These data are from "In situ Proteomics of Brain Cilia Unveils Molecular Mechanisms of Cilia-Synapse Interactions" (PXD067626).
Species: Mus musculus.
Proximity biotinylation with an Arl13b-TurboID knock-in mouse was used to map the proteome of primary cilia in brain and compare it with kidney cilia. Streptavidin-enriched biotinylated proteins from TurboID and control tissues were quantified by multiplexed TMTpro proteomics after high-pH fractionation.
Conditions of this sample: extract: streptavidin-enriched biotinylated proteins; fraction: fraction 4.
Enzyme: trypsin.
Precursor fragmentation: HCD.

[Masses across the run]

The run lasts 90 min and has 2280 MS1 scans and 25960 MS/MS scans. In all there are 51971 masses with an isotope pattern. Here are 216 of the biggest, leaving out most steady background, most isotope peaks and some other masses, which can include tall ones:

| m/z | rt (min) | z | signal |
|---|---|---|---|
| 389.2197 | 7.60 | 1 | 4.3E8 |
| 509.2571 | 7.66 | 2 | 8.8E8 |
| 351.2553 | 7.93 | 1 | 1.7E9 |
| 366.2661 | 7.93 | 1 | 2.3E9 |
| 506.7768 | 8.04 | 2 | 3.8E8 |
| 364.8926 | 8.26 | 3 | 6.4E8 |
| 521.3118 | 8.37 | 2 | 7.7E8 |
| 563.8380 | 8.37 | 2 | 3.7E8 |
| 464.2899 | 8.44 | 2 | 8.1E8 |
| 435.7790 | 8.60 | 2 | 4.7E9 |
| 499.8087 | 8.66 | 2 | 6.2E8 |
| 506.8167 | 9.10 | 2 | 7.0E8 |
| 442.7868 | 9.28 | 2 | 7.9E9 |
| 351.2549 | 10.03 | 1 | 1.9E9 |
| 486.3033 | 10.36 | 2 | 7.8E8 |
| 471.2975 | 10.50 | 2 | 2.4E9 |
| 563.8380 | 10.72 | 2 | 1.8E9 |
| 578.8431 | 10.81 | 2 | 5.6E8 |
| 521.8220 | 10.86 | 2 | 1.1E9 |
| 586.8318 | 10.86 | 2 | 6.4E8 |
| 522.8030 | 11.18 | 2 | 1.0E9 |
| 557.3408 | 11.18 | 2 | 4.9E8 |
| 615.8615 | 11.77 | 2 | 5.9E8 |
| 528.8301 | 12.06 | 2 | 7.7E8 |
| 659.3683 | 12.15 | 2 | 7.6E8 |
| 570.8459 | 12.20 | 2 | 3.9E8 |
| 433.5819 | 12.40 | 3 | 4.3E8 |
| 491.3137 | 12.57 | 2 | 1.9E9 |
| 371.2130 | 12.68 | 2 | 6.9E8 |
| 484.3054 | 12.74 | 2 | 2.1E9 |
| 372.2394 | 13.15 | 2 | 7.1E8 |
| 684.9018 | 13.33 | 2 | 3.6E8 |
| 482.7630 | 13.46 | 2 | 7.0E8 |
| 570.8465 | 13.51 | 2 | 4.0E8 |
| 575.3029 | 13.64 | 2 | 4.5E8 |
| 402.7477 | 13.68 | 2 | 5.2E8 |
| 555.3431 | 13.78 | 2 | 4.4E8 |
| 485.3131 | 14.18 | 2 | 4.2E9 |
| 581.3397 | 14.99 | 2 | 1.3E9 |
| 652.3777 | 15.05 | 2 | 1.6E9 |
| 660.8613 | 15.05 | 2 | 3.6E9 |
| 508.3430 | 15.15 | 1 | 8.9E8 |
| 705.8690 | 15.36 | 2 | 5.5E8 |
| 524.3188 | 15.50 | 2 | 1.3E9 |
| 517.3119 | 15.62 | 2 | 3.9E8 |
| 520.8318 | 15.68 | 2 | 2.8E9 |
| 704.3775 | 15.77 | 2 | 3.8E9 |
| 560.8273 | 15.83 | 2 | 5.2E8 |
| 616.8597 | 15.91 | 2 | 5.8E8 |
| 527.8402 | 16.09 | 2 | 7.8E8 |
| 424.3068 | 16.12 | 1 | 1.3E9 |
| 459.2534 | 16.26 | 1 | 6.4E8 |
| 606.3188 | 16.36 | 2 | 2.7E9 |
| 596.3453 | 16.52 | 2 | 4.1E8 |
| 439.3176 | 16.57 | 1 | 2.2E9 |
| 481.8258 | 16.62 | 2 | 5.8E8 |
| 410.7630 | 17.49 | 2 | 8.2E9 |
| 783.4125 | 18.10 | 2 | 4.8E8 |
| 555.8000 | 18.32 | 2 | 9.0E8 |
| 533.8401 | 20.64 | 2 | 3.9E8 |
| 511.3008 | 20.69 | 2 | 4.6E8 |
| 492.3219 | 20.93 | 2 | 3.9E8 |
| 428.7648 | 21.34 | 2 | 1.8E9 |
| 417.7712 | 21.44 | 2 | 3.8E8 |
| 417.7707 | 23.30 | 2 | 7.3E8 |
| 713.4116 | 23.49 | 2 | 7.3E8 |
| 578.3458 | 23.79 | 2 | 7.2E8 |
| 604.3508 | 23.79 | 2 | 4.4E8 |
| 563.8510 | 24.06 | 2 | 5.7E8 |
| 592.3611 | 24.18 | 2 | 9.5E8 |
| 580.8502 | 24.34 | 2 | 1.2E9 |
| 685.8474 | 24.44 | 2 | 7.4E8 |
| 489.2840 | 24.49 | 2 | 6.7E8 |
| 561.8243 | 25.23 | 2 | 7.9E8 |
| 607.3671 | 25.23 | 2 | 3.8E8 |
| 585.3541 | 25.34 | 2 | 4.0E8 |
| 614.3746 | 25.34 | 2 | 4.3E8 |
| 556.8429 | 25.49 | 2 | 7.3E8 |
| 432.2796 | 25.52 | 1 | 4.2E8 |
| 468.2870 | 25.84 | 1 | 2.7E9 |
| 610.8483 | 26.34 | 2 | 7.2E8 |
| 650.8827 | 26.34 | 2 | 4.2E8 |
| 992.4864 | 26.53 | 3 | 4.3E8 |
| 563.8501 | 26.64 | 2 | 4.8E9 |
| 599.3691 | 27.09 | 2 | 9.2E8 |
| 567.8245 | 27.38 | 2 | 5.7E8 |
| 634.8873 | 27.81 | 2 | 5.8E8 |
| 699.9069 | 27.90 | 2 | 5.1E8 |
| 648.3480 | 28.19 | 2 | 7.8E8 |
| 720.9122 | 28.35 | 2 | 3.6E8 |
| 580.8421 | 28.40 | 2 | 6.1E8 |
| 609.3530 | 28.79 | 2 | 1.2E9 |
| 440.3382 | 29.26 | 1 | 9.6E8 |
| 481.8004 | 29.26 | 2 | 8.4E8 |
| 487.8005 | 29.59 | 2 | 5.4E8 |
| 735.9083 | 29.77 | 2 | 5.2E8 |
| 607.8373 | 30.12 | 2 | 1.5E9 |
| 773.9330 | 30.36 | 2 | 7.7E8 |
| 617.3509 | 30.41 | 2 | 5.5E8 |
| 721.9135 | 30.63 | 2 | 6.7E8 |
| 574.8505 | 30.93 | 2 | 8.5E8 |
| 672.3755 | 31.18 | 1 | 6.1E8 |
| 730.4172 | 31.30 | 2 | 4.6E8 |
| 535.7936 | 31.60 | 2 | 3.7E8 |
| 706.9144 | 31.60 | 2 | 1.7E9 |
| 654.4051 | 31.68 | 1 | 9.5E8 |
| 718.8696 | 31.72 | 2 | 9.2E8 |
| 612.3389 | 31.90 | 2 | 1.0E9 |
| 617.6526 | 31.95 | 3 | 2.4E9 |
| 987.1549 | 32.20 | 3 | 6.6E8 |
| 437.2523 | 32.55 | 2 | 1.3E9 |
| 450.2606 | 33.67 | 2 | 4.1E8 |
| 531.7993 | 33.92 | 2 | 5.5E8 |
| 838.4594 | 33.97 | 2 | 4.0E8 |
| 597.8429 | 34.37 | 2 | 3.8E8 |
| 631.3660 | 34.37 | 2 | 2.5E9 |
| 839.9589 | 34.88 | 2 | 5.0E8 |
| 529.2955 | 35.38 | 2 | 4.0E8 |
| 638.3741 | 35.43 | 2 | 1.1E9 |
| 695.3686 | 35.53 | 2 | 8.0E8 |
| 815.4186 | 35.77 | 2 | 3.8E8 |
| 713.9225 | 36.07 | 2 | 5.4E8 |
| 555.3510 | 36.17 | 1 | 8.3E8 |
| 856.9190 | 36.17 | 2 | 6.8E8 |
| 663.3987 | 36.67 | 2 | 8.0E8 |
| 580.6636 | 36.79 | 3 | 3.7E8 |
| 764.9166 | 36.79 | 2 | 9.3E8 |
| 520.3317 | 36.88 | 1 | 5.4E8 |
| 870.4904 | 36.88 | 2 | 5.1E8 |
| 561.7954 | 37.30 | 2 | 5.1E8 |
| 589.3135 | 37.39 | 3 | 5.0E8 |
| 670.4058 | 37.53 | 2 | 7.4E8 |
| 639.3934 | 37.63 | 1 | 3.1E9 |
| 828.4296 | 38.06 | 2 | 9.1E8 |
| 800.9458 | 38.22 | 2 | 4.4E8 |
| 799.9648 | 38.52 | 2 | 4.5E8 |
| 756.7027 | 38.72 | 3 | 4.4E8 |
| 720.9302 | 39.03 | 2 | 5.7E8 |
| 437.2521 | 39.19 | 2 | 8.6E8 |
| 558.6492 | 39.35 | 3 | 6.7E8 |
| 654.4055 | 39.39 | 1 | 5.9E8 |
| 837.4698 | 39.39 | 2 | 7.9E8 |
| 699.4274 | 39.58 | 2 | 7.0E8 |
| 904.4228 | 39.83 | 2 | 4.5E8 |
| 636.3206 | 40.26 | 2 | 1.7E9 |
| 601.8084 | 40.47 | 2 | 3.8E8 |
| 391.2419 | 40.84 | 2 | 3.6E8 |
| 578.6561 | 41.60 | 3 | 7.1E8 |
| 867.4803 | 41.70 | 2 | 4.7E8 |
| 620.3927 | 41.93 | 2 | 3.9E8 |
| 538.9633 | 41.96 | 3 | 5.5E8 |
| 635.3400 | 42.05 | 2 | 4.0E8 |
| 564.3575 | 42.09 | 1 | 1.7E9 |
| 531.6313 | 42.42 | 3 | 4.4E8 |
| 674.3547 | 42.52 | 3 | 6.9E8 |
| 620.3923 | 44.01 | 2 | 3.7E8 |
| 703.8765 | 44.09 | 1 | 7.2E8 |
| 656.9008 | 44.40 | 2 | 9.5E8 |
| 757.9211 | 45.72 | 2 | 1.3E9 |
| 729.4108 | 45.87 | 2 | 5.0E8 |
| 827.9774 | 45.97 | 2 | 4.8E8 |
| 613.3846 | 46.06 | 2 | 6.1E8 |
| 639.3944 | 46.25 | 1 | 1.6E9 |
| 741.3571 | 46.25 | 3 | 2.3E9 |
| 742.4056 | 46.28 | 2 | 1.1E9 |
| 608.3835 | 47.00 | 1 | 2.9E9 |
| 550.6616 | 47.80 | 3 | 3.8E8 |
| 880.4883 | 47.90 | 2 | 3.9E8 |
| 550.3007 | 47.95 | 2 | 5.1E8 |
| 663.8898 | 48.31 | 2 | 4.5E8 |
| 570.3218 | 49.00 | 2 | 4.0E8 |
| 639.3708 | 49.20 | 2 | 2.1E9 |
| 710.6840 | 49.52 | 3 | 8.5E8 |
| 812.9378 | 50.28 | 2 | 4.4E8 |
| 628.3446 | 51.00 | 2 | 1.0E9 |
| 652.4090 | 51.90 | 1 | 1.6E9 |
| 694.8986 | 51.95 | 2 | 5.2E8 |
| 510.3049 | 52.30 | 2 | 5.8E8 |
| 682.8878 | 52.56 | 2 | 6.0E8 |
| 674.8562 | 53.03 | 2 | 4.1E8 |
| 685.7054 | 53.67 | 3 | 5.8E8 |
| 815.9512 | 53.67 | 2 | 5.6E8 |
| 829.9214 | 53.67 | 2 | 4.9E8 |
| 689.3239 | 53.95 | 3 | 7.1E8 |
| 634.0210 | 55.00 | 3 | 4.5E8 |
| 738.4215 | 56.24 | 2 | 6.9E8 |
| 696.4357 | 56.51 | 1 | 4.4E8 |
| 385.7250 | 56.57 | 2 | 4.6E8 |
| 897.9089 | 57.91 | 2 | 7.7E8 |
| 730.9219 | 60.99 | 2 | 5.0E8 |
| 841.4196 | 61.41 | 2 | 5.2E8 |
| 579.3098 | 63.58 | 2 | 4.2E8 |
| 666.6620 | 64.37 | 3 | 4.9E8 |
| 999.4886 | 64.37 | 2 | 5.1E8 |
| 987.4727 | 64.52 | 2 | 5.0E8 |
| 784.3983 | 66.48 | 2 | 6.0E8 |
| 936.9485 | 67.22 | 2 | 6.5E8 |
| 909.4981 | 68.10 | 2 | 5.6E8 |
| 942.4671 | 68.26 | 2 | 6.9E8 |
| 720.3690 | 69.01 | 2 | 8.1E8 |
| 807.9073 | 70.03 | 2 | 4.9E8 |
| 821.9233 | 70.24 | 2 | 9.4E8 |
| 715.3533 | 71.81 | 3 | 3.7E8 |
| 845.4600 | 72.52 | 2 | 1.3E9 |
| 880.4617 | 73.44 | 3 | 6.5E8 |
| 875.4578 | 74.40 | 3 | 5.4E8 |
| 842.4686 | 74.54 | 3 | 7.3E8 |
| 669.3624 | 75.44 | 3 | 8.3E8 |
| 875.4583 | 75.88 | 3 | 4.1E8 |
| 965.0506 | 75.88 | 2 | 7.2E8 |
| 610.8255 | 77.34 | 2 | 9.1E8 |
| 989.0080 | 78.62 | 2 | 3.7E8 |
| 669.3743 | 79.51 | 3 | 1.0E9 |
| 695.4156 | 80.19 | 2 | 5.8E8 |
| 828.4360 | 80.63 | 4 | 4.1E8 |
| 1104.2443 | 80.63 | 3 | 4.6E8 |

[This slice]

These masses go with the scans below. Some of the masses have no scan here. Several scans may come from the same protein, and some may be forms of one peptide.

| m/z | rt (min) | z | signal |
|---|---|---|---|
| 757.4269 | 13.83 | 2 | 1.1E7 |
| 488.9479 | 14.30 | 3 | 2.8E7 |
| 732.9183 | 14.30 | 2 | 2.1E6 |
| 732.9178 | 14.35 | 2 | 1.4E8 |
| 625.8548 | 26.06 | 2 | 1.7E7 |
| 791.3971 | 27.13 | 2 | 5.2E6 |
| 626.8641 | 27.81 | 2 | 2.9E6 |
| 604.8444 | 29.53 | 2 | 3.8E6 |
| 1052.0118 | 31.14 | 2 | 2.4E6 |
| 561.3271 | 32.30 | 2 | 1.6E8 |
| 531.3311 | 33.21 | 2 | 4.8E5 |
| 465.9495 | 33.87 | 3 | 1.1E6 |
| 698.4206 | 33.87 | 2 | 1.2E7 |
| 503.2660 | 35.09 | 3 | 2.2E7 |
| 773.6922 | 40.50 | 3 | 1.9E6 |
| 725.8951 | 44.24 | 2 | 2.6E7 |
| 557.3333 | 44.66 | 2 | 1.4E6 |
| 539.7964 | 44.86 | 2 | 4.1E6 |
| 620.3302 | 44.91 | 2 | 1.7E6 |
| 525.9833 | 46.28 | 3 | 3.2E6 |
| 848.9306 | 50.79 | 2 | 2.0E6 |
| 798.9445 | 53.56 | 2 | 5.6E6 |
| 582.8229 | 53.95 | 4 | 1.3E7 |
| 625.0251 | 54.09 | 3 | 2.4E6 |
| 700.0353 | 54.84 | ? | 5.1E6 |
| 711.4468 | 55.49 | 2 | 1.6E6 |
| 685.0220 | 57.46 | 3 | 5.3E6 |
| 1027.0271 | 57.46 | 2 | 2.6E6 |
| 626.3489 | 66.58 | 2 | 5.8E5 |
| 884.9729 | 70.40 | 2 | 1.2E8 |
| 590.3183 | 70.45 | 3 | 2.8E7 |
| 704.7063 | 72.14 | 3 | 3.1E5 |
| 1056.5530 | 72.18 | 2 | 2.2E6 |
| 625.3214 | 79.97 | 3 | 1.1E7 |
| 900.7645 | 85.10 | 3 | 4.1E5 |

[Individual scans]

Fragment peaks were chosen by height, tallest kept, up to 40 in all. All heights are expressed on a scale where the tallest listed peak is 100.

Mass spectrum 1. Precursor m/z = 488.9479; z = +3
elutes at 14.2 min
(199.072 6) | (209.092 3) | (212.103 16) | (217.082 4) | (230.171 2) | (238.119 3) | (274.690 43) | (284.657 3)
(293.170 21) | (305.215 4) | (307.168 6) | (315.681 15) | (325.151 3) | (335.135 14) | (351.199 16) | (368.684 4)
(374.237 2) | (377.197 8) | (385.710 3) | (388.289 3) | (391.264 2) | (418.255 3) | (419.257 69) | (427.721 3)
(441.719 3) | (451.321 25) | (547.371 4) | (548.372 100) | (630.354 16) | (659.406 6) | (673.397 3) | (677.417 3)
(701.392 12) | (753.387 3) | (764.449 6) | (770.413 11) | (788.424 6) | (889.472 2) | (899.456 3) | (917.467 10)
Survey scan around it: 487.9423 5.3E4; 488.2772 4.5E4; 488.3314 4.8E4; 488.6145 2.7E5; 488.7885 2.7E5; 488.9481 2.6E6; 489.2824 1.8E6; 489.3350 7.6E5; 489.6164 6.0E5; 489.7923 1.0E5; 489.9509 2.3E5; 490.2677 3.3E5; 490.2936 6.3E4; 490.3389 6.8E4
Best match: (tmtpro)-NPNASEPK(tmtpro)
Match confidence: very high
Could also be: nothing close
Ions assigned: y1 (451.321), y2 (548.372), y2++ (274.690), y3 (677.417), y4 (764.449), b1 (419.257), b3 (630.354), b4 (701.392), b5 (788.424), b6 (917.467), y3-H2O (659.406), b5-H2O (770.413), b6-H2O (899.456), a1 (391.264), a4 (673.397), a6 (889.472), int SE-H2O (199.072), int PN (212.103), int SE (217.082), cleaved tag (305.215)

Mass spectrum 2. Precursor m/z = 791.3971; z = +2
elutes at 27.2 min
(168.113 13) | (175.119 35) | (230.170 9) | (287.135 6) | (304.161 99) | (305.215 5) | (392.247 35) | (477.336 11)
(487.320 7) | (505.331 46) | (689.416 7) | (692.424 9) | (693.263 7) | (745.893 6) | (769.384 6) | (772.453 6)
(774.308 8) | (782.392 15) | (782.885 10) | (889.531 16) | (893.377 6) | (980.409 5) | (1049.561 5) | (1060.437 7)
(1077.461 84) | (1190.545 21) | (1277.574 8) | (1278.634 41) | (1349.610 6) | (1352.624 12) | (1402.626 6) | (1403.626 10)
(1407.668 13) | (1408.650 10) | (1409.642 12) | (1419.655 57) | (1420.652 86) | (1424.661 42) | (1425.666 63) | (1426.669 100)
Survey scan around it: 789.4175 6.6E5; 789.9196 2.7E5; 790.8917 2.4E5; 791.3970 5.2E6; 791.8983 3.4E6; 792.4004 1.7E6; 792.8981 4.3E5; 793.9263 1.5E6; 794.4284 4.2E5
Best match: (tmtpro)-SLPSTVC(cam)NDER
Match confidence: very high
Could also be: nothing close
Ions assigned: y1 (175.119), y2 (304.161), y5 (693.263), y7 (893.377), y8 (980.409), y9 (1077.461), y10 (1190.545), b1 (392.247), b2 (505.331), b4 (689.416), b6 (889.531), b7 (1049.561), b9 (1278.634), b10 (1407.668), y2-NH3 (287.135), y9-NH3 (1060.437), b2-H2O (487.320), b5-H2O (772.453), a2 (477.336), precursor-H2O++ (782.392), precursor-NH3++ (782.885), cleaved tag (305.215)

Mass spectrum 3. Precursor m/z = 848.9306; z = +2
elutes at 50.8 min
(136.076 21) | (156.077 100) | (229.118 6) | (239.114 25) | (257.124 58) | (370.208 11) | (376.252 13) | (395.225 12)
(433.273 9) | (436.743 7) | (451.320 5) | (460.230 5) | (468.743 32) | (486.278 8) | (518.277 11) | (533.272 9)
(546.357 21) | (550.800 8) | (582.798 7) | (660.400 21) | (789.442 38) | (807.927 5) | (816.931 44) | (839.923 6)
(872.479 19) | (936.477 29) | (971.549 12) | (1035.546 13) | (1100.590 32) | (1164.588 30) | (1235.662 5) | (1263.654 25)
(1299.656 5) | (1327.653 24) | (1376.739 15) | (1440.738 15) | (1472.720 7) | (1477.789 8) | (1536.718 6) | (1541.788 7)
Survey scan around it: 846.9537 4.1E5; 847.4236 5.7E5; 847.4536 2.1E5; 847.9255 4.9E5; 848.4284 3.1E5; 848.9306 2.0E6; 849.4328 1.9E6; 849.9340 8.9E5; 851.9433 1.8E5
Best match: (tmtpro)-AGLNEM(ox)VEYITH
Match confidence: very high
Could also be: nothing close
Ions assigned: y1 (156.077), y2 (257.124), y3 (370.208), y4 (533.272), b1 (376.252), b2 (433.273), b3 (546.357), b4 (660.400), b5 (789.442), b6 (936.477), b7 (1035.546), b8 (1164.588), b9 (1327.653), b10 (1440.738), b11 (1541.788), y2-H2O (239.114), b6-CH4SO (872.479), b7-CH4SO (971.549), b8-CH4SO (1100.590), b9-CH4SO (1263.654), b10-CH4SO (1376.739), b11-CH4SO (1477.789), a9 (1299.656), precursor-CH4SO++ (816.931), precursor-H2O++ (839.923), int VE (229.118), imm(Y) (136.076)

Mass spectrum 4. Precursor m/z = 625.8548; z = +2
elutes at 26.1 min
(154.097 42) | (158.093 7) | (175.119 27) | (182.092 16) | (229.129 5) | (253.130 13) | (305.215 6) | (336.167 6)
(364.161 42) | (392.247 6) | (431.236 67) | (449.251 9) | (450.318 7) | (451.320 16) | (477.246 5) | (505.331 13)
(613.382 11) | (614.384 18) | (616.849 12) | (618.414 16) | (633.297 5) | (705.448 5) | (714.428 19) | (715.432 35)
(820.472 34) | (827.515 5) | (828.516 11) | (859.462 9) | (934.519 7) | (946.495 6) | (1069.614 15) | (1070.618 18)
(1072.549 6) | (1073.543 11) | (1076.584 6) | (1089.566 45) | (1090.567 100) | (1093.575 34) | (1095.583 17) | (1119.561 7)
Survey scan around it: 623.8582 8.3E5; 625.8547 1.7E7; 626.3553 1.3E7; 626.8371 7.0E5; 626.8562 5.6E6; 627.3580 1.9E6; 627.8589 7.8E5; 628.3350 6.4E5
Best match: (tmtpro)-SLISDNAAR
Match confidence: very high
Could also be: nothing close
Ions assigned: y1 (175.119), y4 (431.236), y6 (633.297), y8 (859.462), b1 (392.247), b2 (505.331), b3 (618.414), b4 (705.448), b5 (820.472), b6 (934.519), b8 (1076.584), y1-NH3 (158.093), y2-NH3 (229.129), precursor-H2O++ (616.849), cleaved tag (305.215)

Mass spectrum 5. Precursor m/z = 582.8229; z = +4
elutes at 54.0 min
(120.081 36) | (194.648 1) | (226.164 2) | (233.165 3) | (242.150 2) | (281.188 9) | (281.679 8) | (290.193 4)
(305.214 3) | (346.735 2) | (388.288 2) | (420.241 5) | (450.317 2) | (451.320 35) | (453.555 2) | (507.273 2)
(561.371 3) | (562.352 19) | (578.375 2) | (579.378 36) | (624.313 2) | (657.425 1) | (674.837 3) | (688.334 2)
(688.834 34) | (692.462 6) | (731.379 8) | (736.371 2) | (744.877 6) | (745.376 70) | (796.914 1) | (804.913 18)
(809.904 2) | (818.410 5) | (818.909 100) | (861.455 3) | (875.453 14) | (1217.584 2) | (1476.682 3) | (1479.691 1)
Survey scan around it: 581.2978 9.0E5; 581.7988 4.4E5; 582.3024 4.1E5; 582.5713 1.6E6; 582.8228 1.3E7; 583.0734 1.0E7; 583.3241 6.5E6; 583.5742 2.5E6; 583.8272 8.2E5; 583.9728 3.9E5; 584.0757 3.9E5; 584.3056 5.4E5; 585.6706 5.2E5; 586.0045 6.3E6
Best match: (tmtpro)-DSPTQEREELFIQK(tmtpro)
Match confidence: very high
Could also be: nothing close
Ions assigned: y1 (451.320), y1++ (226.164), y2 (579.378), y2++ (290.193), y3 (692.462), y3++ (346.735), b1 (420.241), b2 (507.273), b8++ (624.313), b9++ (688.834), b10++ (745.376), b11++ (818.909), b12++ (875.453), y2-H2O (561.371), y2-NH3 (562.352), y2-NH3++ (281.679), b10-H2O++ (736.371), b11-H2O++ (809.904), int IQ (242.150), imm(F) (120.081), cleaved tag (305.214)

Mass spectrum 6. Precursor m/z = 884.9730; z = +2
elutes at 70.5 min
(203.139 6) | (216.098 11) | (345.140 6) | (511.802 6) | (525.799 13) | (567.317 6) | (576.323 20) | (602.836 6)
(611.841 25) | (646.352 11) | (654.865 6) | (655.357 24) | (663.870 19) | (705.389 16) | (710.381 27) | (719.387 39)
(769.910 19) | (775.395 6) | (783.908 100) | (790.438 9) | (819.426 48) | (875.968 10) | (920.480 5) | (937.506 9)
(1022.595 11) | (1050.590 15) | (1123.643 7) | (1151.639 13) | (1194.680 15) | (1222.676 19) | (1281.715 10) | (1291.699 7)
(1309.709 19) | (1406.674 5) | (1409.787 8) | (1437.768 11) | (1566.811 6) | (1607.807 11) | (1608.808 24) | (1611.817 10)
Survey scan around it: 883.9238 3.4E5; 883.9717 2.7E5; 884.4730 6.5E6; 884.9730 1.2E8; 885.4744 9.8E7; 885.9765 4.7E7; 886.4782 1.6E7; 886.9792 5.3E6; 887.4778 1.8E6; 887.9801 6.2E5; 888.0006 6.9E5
Best match: (tmtpro)-RAEEFLTASQEAL
Match confidence: very high
Could also be: nothing close
Ions assigned: y2 (203.139), b4 (790.438), b5 (937.506), b6 (1050.590), b6++ (525.799), b7 (1151.639), b7++ (576.323), b8 (1222.676), b8++ (611.841), b9 (1309.709), b9++ (655.357), b10 (1437.768), b10++ (719.387), b11 (1566.811), b11++ (783.908), b12++ (819.426), b5-NH3 (920.480), b7-H2O++ (567.317), b8-H2O++ (602.836), b9-H2O (1291.699), b9-H2O++ (646.352), b10-H2O++ (710.381), b11-NH3++ (775.395), a6 (1022.595), a7 (1123.643), a8 (1194.680), a9 (1281.715), precursor-H2O++ (875.968), int SQ (216.098), int SQE (345.140)

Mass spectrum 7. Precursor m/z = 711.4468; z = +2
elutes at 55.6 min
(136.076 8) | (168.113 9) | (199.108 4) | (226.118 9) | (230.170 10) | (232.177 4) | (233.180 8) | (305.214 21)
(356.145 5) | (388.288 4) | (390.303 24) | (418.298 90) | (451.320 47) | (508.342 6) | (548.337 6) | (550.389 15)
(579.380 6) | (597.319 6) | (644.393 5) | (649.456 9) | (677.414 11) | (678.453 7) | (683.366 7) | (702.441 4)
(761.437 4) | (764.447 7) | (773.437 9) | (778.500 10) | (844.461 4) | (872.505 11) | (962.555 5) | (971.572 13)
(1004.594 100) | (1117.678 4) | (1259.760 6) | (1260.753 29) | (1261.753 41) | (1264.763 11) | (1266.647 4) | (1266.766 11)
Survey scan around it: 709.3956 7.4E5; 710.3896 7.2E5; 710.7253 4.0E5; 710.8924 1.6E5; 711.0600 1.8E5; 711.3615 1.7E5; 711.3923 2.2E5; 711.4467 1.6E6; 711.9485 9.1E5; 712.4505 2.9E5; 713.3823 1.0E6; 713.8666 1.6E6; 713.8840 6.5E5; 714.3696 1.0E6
Best match: (tmtpro)-LPEEVVK(tmtpro)
Match confidence: very high
Could also be: nothing close
Ions assigned: y1 (451.320), y2 (550.389), y3 (649.456), y4 (778.500), y6 (1004.594), b1 (418.298), b3 (644.393), b4 (773.437), b5 (872.505), b6 (971.572), a1 (390.303), precursor-H2O++ (702.441), int PEE (356.145), cleaved tag (305.214)

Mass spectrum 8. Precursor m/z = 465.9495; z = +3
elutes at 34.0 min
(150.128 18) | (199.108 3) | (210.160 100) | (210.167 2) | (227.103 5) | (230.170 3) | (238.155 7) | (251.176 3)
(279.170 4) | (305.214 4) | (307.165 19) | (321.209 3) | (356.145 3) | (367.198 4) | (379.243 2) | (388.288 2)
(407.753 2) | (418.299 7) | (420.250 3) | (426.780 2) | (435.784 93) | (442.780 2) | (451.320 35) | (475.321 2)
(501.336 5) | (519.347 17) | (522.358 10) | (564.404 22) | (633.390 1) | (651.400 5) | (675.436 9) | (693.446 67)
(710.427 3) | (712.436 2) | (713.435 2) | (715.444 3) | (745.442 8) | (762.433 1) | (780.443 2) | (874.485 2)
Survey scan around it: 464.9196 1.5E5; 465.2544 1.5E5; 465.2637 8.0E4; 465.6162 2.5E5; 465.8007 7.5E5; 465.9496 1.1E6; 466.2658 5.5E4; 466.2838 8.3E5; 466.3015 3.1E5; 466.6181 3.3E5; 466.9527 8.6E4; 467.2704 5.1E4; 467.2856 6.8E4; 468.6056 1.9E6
Best match: (tmtpro)-ITPEEAK(tmtpro)
Match confidence: very high
Could also be: nothing close
Ions assigned: y1 (451.320), y2 (522.358), y3 (651.400), y4 (780.443), b1 (418.299), b2 (519.347), b4 (745.442), b5 (874.485), y3-H2O (633.390), y4-H2O (762.433), b2-H2O (501.336), cleaved tag (305.214)

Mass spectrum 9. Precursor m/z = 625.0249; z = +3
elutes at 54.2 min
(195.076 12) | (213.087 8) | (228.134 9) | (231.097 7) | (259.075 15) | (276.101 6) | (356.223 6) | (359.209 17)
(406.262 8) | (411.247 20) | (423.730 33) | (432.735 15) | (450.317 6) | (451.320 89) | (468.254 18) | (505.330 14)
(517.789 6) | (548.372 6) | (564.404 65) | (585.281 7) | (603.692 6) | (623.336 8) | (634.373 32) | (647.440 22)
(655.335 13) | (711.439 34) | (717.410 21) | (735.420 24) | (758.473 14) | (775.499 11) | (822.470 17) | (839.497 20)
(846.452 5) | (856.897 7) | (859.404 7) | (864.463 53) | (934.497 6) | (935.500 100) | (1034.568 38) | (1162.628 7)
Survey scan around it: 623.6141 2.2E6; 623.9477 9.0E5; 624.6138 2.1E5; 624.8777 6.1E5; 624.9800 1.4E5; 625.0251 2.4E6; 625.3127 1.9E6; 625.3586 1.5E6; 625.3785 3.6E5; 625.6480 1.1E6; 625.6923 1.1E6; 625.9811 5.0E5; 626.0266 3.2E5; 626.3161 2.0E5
Best match: (tmtpro)-TVETEAVQM(ox)LK(tmtpro)
Match confidence: very high
Could also be: nothing close
Ions assigned: y1 (451.320), y2 (564.404), y3 (711.439), y3++ (356.223), y4 (839.497), b1 (406.262), b2 (505.330), b3 (634.373), b4 (735.420), b5 (864.463), b6 (935.500), b7 (1034.568), b8 (1162.628), y3-CH4SO (647.440), y4-CH4SO (775.499), y4-NH3 (822.470), b4-H2O (717.410), b5-H2O (846.452), precursor-CH4SO+++ (603.692), int ET-H2O (213.087), int VQ (228.134), int ET (231.097), int QM(ox) (276.101)

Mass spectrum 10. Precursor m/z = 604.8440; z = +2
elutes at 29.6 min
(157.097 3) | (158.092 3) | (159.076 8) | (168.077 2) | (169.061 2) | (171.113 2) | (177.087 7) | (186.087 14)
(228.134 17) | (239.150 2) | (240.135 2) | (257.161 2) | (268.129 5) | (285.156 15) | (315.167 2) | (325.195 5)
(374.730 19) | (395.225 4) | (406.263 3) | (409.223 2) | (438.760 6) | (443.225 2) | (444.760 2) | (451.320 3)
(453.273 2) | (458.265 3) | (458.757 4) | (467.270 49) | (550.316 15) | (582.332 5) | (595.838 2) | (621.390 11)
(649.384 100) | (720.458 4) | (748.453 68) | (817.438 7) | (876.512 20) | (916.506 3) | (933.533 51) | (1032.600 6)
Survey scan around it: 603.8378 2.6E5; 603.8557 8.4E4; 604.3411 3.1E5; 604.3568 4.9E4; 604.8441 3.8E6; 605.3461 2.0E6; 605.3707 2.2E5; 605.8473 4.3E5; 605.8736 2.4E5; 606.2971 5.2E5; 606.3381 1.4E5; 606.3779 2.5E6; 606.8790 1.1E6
Best match: (tmtpro)-TSGVVQGVAS
Match confidence: very high
Could also be: nothing close
Ions assigned: y2 (177.087), b1 (406.263), b3 (550.316), b4 (649.384), b5 (748.453), b6 (876.512), b7 (933.533), b8 (1032.600), y2-H2O (159.076), y4-H2O (315.167), y5-H2O (443.225), b7-NH3 (916.506), a4 (621.390), a5 (720.458), precursor-H2O++ (595.838), int GV (157.097), int QG-CO (158.092), int VA (171.113), int QG (186.087), int VQ (228.134), int VQG (285.156)

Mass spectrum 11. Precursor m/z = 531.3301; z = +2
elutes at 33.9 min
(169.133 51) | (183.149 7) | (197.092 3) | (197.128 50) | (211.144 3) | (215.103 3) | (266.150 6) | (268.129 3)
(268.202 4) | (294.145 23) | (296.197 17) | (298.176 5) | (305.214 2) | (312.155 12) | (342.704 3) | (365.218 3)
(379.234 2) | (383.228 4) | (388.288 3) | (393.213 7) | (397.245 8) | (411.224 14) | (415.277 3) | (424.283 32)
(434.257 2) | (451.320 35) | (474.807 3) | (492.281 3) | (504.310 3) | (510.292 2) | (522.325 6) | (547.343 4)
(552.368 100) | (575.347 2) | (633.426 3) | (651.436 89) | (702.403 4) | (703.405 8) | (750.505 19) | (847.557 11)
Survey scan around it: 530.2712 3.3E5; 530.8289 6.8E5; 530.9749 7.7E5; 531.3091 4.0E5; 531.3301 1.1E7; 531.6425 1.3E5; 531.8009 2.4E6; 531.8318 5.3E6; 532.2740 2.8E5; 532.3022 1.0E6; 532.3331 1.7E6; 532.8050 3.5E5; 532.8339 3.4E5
Best match: (ac)-ATPVVTK(tmtpro)
Match confidence: very high
Could also be: nothing close
Ions assigned: y1 (451.320), y2 (552.368), y3 (651.436), y4 (750.505), y5 (847.557), y5++ (424.283), y6++ (474.807), b2 (215.103), b3 (312.155), b4 (411.224), b5 (510.292), y3-H2O (633.426), y5-H2O++ (415.277), b2-H2O (197.092), b3-H2O (294.145), b4-H2O (393.213), b5-H2O (492.281), a4 (383.228), precursor-H2O++ (522.325), int PV-CO (169.133), int PV (197.128), int PVV (296.197), int TPV (298.176), int TPVV (397.245), cleaved tag (305.214)

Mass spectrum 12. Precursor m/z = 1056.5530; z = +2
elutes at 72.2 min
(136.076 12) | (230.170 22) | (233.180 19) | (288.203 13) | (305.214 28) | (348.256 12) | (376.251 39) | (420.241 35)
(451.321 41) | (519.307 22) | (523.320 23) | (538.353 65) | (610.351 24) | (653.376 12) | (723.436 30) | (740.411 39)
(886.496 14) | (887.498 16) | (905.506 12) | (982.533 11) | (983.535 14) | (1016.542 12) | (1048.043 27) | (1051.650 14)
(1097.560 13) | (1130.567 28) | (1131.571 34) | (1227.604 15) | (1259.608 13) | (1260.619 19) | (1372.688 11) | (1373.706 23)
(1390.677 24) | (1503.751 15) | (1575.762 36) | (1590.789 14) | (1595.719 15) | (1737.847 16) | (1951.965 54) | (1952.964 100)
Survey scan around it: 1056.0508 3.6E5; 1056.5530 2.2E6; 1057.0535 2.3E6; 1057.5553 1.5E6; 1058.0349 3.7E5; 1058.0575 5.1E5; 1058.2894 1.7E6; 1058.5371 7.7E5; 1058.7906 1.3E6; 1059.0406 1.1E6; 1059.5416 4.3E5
Best match: (tmtpro)-AFSLYEDEISDSK(tmtpro)
Match confidence: very high
Could also be: nothing close
Ions assigned: y1 (451.321), y2 (538.353), y3 (653.376), y4 (740.411), y6 (982.533), y7 (1097.560), b1 (376.251), b2 (523.320), b3 (610.351), b4 (723.436), b5 (886.496), b7 (1130.567), b8 (1259.608), b9 (1372.688), a1 (348.256), precursor-NH3++ (1048.043), imm(Y) (136.076), cleaved tag (305.214), b5 M+1 (887.498), y6 M+1 (983.535), b7 M+1 (1131.571), b8 M+1 (1260.619)

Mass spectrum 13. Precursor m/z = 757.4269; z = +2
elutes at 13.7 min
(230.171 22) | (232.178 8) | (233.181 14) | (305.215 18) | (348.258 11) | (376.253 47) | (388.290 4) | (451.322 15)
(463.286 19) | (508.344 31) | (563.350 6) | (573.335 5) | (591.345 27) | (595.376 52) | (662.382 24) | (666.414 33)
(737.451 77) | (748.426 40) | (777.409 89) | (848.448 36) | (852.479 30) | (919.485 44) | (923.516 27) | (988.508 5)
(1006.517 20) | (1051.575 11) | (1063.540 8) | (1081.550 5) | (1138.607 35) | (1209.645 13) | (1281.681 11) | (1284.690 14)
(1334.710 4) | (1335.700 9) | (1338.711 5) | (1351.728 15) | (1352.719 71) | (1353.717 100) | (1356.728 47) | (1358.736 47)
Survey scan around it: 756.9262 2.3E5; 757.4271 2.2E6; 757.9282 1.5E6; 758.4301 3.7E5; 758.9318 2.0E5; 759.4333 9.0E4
Best match: (tmtpro)-ASQADAASGK(tmtpro)
Match confidence: very high
Could also be: nothing close
Ions assigned: y1 (451.322), y2 (508.344), y3 (595.376), y4 (666.414), y5 (737.451), y6 (852.479), y7 (923.516), y8 (1051.575), y9 (1138.607), b1 (376.253), b2 (463.286), b3 (591.345), b4 (662.382), b5 (777.409), b6 (848.448), b7 (919.485), b8 (1006.517), b9 (1063.540), b3-H2O (573.335), b8-H2O (988.508), a1 (348.258), a3 (563.350), precursor-H2O++ (748.426), cleaved tag (305.215)

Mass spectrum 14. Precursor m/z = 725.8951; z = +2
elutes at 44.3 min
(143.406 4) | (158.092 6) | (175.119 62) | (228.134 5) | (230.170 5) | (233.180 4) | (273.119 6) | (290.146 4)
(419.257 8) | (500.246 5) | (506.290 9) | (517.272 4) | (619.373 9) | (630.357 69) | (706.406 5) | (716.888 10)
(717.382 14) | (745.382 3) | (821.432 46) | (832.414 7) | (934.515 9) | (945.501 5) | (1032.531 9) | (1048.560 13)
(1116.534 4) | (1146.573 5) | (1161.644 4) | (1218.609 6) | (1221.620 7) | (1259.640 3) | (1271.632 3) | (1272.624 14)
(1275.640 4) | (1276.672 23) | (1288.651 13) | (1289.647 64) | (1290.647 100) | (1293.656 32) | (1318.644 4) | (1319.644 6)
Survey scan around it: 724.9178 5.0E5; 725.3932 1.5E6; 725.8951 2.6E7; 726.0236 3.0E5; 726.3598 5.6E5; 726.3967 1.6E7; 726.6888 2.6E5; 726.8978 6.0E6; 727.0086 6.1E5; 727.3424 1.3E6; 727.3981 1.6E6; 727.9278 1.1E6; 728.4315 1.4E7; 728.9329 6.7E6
Best match: (tmtpro)-NSLSDLNIDR
Match confidence: very high
Could also be: nothing close
Ions assigned: y1 (175.119), y2 (290.146), y4 (517.272), y5 (630.357), y6 (745.382), y7 (832.414), y8 (945.501), y9 (1032.531), b1 (419.257), b2 (506.290), b3 (619.373), b4 (706.406), b5 (821.432), b6 (934.515), b7 (1048.560), b8 (1161.644), b9 (1276.672), y1-NH3 (158.092), y2-NH3 (273.119), y4-NH3 (500.246), b9-NH3 (1259.640), precursor-H2O++ (716.888), precursor-NH3++ (717.382), int LN (228.134)

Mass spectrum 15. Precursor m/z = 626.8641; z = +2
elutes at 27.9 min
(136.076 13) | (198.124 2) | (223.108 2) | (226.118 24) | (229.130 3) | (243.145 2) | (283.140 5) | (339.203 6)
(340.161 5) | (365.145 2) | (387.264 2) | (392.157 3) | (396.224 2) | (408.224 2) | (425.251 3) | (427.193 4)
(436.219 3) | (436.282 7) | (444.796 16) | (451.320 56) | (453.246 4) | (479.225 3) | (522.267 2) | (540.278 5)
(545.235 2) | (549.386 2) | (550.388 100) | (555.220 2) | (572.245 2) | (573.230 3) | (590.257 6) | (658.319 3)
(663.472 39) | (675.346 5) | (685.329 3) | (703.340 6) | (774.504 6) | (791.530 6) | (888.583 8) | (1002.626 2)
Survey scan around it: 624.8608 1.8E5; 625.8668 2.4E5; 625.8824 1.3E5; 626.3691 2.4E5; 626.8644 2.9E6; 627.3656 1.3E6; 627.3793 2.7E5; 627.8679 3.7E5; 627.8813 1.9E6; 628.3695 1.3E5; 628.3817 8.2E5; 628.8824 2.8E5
Best match: YSGGPQIVK(tmtpro)
Match confidence: very high
Could also be: nothing close
Ions assigned: y1 (451.320), y2 (550.388), y3 (663.472), y4 (791.530), y5 (888.583), y5++ (444.796), y7 (1002.626), b4 (365.145), b6 (590.257), b7 (703.340), y4-NH3 (774.504), y5-NH3++ (436.282), b6-H2O (572.245), b6-NH3 (573.230), b7-H2O (685.329), a2 (223.108), a7 (675.346), int PQ-CO (198.124), int PQ (226.118), int GPQ (283.140), int PQI (339.203), int GGPQ (340.161), int GPQI (396.224), imm(Y) (136.076)

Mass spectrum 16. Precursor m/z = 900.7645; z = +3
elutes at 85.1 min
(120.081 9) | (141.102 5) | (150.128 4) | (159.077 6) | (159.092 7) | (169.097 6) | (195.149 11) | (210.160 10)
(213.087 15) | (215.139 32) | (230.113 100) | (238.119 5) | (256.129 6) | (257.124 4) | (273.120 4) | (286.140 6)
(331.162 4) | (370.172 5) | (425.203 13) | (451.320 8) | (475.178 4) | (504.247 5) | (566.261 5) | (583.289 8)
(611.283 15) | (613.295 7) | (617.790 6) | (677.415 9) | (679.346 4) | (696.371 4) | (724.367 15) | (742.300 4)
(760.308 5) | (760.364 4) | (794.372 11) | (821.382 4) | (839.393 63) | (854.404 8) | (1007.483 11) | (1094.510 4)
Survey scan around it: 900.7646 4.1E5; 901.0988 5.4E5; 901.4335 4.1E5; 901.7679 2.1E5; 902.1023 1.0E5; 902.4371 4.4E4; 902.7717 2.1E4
Best match: no peptide assigned

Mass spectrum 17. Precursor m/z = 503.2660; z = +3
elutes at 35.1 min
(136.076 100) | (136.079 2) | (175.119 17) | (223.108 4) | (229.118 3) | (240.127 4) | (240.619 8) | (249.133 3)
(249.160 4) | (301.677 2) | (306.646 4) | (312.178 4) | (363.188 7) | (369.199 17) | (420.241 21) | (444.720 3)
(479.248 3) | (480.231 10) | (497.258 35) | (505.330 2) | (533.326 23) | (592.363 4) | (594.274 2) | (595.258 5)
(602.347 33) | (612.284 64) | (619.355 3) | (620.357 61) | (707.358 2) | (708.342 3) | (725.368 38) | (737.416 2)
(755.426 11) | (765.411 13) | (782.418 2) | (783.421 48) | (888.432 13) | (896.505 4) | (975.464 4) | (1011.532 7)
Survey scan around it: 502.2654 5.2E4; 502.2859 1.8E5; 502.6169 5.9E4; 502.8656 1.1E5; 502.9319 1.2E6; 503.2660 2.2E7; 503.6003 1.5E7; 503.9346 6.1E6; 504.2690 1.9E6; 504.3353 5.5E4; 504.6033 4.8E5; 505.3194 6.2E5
Best match: (tmtpro)-DLSYLDQGHR
Match confidence: very high
Could also be: nothing close
Ions assigned: y1 (175.119), y2 (312.178), y3 (369.199), y4 (497.258), y4++ (249.133), y5 (612.284), y5++ (306.646), y6 (725.368), y6++ (363.188), y7 (888.432), y7++ (444.720), y8 (975.464), b1 (420.241), b2 (533.326), b3 (620.357), b4 (783.421), b5 (896.505), b6 (1011.532), y4-H2O (479.248), y4-NH3 (480.231), y4-NH3++ (240.619), y5-H2O (594.274), y5-NH3 (595.258), y6-H2O (707.358), y6-NH3 (708.342), b3-H2O (602.347), b4-H2O (765.411), a2 (505.330), a3 (592.363), a4 (755.426), int LD (229.118), imm(Y) (136.076)

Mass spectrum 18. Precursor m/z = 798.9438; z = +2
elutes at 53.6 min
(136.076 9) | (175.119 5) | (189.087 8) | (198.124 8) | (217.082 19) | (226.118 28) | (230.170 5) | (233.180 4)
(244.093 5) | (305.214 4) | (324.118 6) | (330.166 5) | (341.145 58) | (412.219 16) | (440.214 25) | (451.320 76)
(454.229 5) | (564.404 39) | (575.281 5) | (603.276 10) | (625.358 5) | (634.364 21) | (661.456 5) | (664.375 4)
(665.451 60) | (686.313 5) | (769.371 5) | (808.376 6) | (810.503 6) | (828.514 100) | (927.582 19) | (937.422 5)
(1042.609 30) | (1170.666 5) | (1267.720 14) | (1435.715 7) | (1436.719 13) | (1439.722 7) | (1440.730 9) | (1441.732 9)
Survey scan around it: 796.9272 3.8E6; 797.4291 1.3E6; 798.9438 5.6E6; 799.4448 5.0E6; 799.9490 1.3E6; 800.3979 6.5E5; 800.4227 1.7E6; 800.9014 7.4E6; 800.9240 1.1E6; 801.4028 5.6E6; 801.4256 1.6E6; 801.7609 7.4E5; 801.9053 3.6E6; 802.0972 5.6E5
Best match: SELPQDVYTIK(tmtpro)
Match confidence: very high
Could also be: nothing close
Ions assigned: y1 (451.320), y2 (564.404), y3 (665.451), y4 (828.514), y5 (927.582), y6 (1042.609), y7 (1170.666), y8 (1267.720), y8++ (634.364), b2 (217.082), b3 (330.166), b7 (769.371), y4-H2O (810.503), y8-H2O++ (625.358), a2 (189.087), int PQ-CO (198.124), int PQ (226.118), int QD (244.093), int PQD (341.145), int PQDV (440.214), int LPQD (454.229), int PQDVY (603.276), imm(Y) (136.076), cleaved tag (305.214)

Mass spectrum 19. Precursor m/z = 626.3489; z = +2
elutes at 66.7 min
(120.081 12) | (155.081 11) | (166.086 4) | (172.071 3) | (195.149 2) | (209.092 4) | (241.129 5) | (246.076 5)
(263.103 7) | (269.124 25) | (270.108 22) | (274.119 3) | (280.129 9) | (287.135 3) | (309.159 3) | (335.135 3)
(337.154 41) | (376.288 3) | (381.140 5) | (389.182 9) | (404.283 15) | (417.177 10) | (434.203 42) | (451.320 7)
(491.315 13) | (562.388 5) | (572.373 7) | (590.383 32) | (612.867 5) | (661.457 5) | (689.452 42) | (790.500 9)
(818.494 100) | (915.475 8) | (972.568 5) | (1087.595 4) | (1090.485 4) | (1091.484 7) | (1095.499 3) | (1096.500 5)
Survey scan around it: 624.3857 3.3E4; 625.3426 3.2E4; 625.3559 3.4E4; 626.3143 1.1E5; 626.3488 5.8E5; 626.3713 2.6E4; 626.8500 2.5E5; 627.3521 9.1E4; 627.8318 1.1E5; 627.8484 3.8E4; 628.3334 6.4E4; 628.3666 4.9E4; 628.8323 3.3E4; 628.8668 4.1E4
Best match: (tmtpro)-VSVVEPGNF
Match confidence: very high
Could also be: nothing close
Ions assigned: y1 (166.086), y2 (280.129), y3 (337.154), y4 (434.203), b1 (404.283), b2 (491.315), b3 (590.383), b4 (689.452), b5 (818.494), b7 (972.568), y2-NH3 (263.103), y4-NH3 (417.177), b3-H2O (572.373), a1 (376.288), a3 (562.388), a4 (661.457), a5 (790.500), int PG (155.081), int GN (172.071), int PGN (269.124), imm(F) (120.081)

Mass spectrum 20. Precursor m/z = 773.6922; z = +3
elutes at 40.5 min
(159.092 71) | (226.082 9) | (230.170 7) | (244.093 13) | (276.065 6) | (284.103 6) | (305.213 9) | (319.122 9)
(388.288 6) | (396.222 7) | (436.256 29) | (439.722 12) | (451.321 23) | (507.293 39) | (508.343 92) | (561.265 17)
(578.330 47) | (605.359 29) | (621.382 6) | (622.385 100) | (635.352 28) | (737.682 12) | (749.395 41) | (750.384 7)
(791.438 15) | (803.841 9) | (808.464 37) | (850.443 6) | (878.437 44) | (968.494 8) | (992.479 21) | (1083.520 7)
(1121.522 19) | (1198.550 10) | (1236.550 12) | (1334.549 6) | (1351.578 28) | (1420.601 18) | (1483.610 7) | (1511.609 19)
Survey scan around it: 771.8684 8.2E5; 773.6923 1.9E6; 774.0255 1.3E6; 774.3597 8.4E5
Best match: (tmtpro)-MAAGNENEDDC(cam)WNGK(tmtpro)
Match confidence: very high
Could also be: nothing close
Ions assigned: y1 (451.321), y2 (508.343), y3 (622.385), y4 (808.464), y5 (968.494), y6 (1083.520), y7 (1198.550), b1 (436.256), b2 (507.293), b3 (578.330), b4 (635.352), b5 (749.395), b6 (878.437), b7 (992.479), b8 (1121.522), b9 (1236.550), b10 (1351.578), b11 (1511.609), y3-NH3 (605.359), y4-NH3 (791.438), y4-NH3++ (396.222), b10-NH3 (1334.549), a6 (850.443), a11 (1483.610), int NE-H2O (226.082), int NE (244.093), int DC(cam) (276.065), imm(W) (159.092), cleaved tag (305.213)

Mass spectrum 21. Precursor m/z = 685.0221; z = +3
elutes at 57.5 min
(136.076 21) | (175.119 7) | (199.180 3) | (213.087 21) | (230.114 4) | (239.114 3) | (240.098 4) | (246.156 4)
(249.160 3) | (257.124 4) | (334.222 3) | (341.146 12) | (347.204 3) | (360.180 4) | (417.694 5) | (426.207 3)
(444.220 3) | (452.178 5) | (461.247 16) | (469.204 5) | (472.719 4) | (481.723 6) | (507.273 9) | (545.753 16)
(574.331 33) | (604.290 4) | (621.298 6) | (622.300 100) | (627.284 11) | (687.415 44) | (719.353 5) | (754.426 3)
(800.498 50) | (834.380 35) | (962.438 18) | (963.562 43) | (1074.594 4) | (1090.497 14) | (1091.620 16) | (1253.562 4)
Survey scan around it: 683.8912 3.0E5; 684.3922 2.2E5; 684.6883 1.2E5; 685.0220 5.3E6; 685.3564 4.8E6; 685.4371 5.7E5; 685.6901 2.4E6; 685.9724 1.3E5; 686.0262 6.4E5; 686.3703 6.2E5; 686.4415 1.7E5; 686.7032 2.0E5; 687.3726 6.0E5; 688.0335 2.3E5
Best match: (tmtpro)-SDDPDQQYLILNTAR
Match confidence: very high
Could also be: nothing close
Ions assigned: y1 (175.119), y2 (246.156), y3 (347.204), y4 (461.247), y5 (574.331), y6 (687.415), y7 (800.498), y8 (963.562), y9 (1091.620), b2 (507.273), b3 (622.300), b4 (719.353), b5 (834.380), b6 (962.438), b7 (1090.497), b8 (1253.562), y4-NH3 (444.220), y9-NH3 (1074.594), b3-H2O (604.290), int DP (213.087), int QQ (257.124), int PDQ (341.146), int PDQQ (469.204), imm(Y) (136.076)

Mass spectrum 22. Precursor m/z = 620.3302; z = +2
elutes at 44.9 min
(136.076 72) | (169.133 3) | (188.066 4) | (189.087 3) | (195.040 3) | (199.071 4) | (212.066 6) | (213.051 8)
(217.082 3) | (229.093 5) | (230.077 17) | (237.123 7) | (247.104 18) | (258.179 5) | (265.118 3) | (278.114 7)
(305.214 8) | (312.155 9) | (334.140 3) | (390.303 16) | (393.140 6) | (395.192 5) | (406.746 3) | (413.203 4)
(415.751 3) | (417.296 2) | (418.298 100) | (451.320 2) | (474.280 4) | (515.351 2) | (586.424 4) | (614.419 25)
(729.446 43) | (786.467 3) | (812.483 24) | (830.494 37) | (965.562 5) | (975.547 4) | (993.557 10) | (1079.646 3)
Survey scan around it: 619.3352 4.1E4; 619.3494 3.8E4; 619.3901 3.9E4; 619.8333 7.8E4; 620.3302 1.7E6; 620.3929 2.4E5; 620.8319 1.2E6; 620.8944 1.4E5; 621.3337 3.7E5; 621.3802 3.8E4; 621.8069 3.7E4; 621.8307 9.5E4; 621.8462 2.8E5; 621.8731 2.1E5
Best match: (tmtpro)-IPVDTYNN
Match confidence: very high
Could also be: nothing close
Ions assigned: y2 (247.104), b1 (418.298), b2 (515.351), b3 (614.419), b4 (729.446), b5 (830.494), b6 (993.557), y2-H2O (229.093), y2-NH3 (230.077), y3-NH3 (393.140), b5-H2O (812.483), b6-H2O (975.547), a1 (390.303), a3 (586.424), a6 (965.562), int DT-CO (189.087), int DT-H2O (199.071), int DT (217.082), int TY-CO (237.123), int TY (265.118), int YN (278.114), int PVD (312.155), int PVDT (413.203), imm(Y) (136.076), cleaved tag (305.214)

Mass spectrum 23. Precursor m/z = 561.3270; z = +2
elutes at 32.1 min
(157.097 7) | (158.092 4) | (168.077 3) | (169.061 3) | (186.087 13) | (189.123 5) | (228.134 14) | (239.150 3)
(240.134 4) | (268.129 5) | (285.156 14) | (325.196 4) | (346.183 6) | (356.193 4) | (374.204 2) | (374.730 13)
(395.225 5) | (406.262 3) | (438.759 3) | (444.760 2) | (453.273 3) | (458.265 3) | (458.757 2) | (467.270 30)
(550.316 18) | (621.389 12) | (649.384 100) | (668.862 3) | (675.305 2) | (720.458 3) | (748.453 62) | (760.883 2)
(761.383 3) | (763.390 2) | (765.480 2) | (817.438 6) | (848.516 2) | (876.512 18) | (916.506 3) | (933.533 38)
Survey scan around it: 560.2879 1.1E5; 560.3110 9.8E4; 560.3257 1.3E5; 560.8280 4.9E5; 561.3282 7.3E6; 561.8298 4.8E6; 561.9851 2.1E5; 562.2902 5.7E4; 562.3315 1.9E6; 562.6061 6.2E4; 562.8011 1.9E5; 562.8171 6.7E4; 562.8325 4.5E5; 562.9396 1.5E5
Against scan 10, this peptide measures about 87.03 Da lighter. Recurring here: that scan's b1, b3, b4, b5, b6 and b7.
Best match: (tmtpro)-TSGVVQGVA
Match confidence: very high
Could also be: nothing close
Ions assigned: y2 (189.123), y4 (374.204), b1 (406.262), b3 (550.316), b4 (649.384), b5 (748.453), b6 (876.512), b7 (933.533), y3-H2O (228.134), y4-H2O (356.193), b7-NH3 (916.506), a4 (621.389), a5 (720.458), a6 (848.516), int GV (157.097), int QG-CO (158.092), int QG (186.087), int VQG (285.156)

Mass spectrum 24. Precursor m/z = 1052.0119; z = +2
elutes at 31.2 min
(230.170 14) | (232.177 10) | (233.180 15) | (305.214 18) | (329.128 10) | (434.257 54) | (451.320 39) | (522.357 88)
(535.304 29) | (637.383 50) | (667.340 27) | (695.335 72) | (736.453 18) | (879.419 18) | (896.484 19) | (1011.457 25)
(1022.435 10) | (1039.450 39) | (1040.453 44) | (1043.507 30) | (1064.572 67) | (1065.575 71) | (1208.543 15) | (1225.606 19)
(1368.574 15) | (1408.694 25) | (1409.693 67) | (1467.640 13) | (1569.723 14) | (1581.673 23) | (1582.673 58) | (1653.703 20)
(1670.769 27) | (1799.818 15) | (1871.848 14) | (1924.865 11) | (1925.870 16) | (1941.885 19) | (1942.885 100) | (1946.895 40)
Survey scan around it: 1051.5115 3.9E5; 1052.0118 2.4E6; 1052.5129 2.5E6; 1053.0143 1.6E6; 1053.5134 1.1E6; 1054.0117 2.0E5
Best match: (tmtpro)-ETC(cam)PSC(cam)PAC(cam)VDAK(tmtpro)
Match confidence: very high
Could also be: nothing close
Ions assigned: y1 (451.320), y2 (522.357), y3 (637.383), y4 (736.453), y5 (896.484), y7 (1064.572), y10 (1408.694), b1 (434.257), b2 (535.304), b3 (695.335), b5 (879.419), b6 (1039.450), b11 (1581.673), a3 (667.340), a6 (1011.457), precursor-NH3++ (1043.507), int C(cam)PA (329.128), cleaved tag (305.214), b6 M+1 (1040.453), y7 M+1 (1065.575)

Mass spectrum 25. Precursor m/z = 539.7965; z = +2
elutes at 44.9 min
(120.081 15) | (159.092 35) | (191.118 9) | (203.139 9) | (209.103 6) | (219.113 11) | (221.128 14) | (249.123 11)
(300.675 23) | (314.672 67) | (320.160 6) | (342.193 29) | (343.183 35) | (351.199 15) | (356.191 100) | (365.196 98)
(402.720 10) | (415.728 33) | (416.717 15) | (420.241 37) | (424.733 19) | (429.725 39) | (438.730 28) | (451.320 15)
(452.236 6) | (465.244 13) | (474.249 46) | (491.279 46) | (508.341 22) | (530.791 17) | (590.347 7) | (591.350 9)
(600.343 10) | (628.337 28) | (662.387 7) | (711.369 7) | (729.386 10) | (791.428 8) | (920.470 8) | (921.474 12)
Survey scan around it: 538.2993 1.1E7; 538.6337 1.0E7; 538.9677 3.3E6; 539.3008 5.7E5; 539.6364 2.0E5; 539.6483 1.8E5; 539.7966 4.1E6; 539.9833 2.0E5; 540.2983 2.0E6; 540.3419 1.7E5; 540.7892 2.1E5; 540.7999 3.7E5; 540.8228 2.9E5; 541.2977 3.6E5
Best match: (tmtpro)-DAHTFAL
Match confidence: very high
Could also be: nothing close
Ions assigned: y2 (203.139), b1 (420.241), b2 (491.279), b3 (628.337), b4 (729.386), b4++ (365.196), b5++ (438.730), b6++ (474.249), b4-H2O (711.369), b4-H2O++ (356.191), b5-H2O++ (429.725), b6-H2O++ (465.244), a3 (600.343), precursor-H2O++ (530.791), int FA-CO (191.118), int AH (209.103), int FA (219.113), int TF-CO (221.128), int TF (249.123), int TFA (320.160), imm(F) (120.081)

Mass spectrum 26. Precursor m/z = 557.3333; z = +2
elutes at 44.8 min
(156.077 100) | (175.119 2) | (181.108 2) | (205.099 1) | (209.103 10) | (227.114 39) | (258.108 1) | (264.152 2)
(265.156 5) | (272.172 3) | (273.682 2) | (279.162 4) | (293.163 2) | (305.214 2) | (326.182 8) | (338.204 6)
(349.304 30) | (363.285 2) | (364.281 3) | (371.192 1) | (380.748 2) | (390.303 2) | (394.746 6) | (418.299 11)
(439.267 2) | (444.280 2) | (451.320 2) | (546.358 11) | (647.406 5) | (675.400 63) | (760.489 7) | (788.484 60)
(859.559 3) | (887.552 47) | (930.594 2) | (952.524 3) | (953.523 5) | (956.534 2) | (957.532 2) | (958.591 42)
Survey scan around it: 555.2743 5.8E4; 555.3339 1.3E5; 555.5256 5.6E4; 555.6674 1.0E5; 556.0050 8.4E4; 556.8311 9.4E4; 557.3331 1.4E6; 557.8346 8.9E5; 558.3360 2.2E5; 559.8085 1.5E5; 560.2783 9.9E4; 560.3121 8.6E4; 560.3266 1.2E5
Best match: (tmtpro)-LQEIVAH
Match confidence: very high
Could also be: nothing close
Ions assigned: y1 (156.077), y2 (227.114), y3 (326.182), y4 (439.267), b1 (418.299), b2 (546.358), b3 (675.400), b4 (788.484), b5 (887.552), b6 (958.591), y2-H2O (209.103), a1 (390.303), a3 (647.406), a4 (760.489), a5 (859.559), a6 (930.594), int QE (258.108), int QEI (371.192), cleaved tag (305.214)

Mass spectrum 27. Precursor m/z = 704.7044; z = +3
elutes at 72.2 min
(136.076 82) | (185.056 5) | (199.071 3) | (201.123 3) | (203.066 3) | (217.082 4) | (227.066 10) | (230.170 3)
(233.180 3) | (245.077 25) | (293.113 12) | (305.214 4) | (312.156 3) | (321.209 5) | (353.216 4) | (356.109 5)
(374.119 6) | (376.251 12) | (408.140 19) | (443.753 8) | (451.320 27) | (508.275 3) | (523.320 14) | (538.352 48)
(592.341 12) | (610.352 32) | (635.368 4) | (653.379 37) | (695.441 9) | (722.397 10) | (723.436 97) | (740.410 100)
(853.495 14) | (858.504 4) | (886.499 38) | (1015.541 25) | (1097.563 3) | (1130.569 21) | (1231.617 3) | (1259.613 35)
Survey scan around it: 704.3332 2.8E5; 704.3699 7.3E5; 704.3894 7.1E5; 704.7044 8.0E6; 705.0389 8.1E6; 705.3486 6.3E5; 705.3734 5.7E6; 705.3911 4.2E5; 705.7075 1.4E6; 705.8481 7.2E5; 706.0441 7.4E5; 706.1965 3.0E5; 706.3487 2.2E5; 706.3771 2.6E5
The same neutral mass as scan 12, at another charge and at about the same time. Recurring here: that scan's b5, b7, b8, y1, y2, y3, y4 and y7.
Best match: (tmtpro)-AFSLYEDEISDSK(tmtpro)
Match confidence: very high
Could also be: nothing close
Ions assigned: y1 (451.320), y2 (538.352), y3 (653.379), y4 (740.410), y5 (853.495), y7 (1097.563), b1 (376.251), b2 (523.320), b3 (610.352), b4 (723.436), b5 (886.499), b6 (1015.541), b7 (1130.569), b8 (1259.613), y3-H2O (635.368), y4-H2O (722.397), b3-H2O (592.341), a4 (695.441), a5 (858.504), a8 (1231.617), int SD-H2O (185.056), int SL (201.123), int SD (203.066), int ED-CO (217.082), int ED-H2O (227.066), int ED (245.077), int YE (293.113), int EDE-H2O (356.109), int EDE (374.119), int YED (408.140), imm(Y) (136.076), cleaved tag (305.214)

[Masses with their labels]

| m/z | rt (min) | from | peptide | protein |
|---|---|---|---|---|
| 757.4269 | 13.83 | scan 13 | (tmtpro)-ASQADAASGK(tmtpro) | Bdh1 |
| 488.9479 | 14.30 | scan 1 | (tmtpro)-NPNASEPK(tmtpro) | Atp1a1 |
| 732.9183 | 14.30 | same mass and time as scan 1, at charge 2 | (tmtpro)-NPNASEPK(tmtpro) | Atp1a1 |
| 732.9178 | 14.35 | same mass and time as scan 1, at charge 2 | (tmtpro)-NPNASEPK(tmtpro) | Atp1a1 |
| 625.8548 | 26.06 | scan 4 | (tmtpro)-SLISDNAAR | Ppp2r5d |
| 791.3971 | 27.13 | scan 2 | (tmtpro)-SLPSTVC(cam)NDER | Gpc4 |
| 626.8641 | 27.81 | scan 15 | YSGGPQIVK(tmtpro) | Ppp2r5d |
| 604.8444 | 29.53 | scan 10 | (tmtpro)-TSGVVQGVAS | Sncb |
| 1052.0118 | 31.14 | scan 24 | (tmtpro)-ETC(cam)PSC(cam)PAC(cam)VDAK(tmtpro) | Arhgap35 |
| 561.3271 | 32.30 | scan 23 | (tmtpro)-TSGVVQGVA | Sncb |
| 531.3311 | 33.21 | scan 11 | (ac)-ATPVVTK(tmtpro) | Katnb1 |
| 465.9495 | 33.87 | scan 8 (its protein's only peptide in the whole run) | (tmtpro)-ITPEEAK(tmtpro) | Rps4x (rests on one peptide) |
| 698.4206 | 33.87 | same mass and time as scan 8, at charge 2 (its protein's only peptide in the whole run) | (tmtpro)-ITPEEAK(tmtpro) | Rps4x (rests on one peptide) |
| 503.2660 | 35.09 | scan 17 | (tmtpro)-DLSYLDQGHR | Arhgap35 |
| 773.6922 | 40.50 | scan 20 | (tmtpro)-MAAGNENEDDC(cam)WNGK(tmtpro) | Gpc4 |
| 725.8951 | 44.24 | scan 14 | (tmtpro)-NSLSDLNIDR | Arhgap35 |
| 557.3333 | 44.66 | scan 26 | (tmtpro)-LQEIVAH | Katnb1 |
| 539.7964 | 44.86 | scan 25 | (tmtpro)-DAHTFAL | Arhgap35 |
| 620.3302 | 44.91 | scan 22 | (tmtpro)-IPVDTYNN | Vps35 |
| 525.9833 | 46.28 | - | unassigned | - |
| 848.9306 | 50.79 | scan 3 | (tmtpro)-AGLNEM(ox)VEYITH | Ppp2r5d |
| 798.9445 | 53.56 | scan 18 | SELPQDVYTIK(tmtpro) | Ppp2r5d |
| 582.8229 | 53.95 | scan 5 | (tmtpro)-DSPTQEREELFIQK(tmtpro) | Ppp2r5d |
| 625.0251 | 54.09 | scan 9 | (tmtpro)-TVETEAVQM(ox)LK(tmtpro) | Ppp2r5d |
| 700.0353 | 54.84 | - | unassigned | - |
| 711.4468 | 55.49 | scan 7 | (tmtpro)-LPEEVVK(tmtpro) | Snrnp200 |
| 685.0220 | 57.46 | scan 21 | (tmtpro)-SDDPDQQYLILNTAR | Vps35 |
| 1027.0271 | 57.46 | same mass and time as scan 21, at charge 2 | (tmtpro)-SDDPDQQYLILNTAR | Vps35 |
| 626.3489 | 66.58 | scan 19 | (tmtpro)-VSVVEPGNF | Bdh1 |
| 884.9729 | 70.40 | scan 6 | (tmtpro)-RAEEFLTASQEAL | Ppp2r5d |
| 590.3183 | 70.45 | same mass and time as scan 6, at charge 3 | (tmtpro)-RAEEFLTASQEAL | Ppp2r5d |
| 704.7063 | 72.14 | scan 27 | (tmtpro)-AFSLYEDEISDSK(tmtpro) | Vps35 |
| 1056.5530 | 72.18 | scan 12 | (tmtpro)-AFSLYEDEISDSK(tmtpro) | Vps35 |
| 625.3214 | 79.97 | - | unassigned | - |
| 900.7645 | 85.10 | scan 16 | unassigned | - |

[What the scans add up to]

- Scans 2 and 20: 2 peptides of Glypican-4 (Gpc4, P51655). These scans cover residues 402-427 of its 557 residues.
- Scans 3, 4, 5, 6, 9, 15 and 18: 7 peptides of Serine/threonine-protein phosphatase 2A 56 kDa regulatory subunit (Ppp2r5d, Q7TNL5). These scans cover residues 67-75, 101-114, 140-151, 426-434, 543-553, 566-576 and 583-595 of its 595 residues.
- Scans 10 and 23: 2 peptides of Beta-synuclein (Sncb, Q91ZZ3). These scans cover residues 44-53 of its 133 residues.
- Scans 11 and 26: 2 peptides of Katanin p80 WD40 repeat-containing subunit B1 (Katnb1, Q8BG40). These scans cover residues 2-8 and 13-19 of its 658 residues.
- Scans 12, 21, 22 and 27: 3 peptides of Vacuolar protein sorting-associated protein 35 (Vps35, Q9EQH3). These scans cover residues 404-411, 500-514 and 610-622 of its 796 residues.
- Scans 13 and 19: 2 peptides of D-beta-hydroxybutyrate dehydrogenase, mitochondrial (Bdh1, Q80XN0). These scans cover residues 47-56 and 233-241 of its 343 residues.
- Scans 14, 17, 24 and 25: 4 peptides of Rho GTPase-activating protein 35 (Arhgap35, Q91YM2). These scans cover residues 212-218, 557-569, 588-597 and 1055-1064 of its 1499 residues.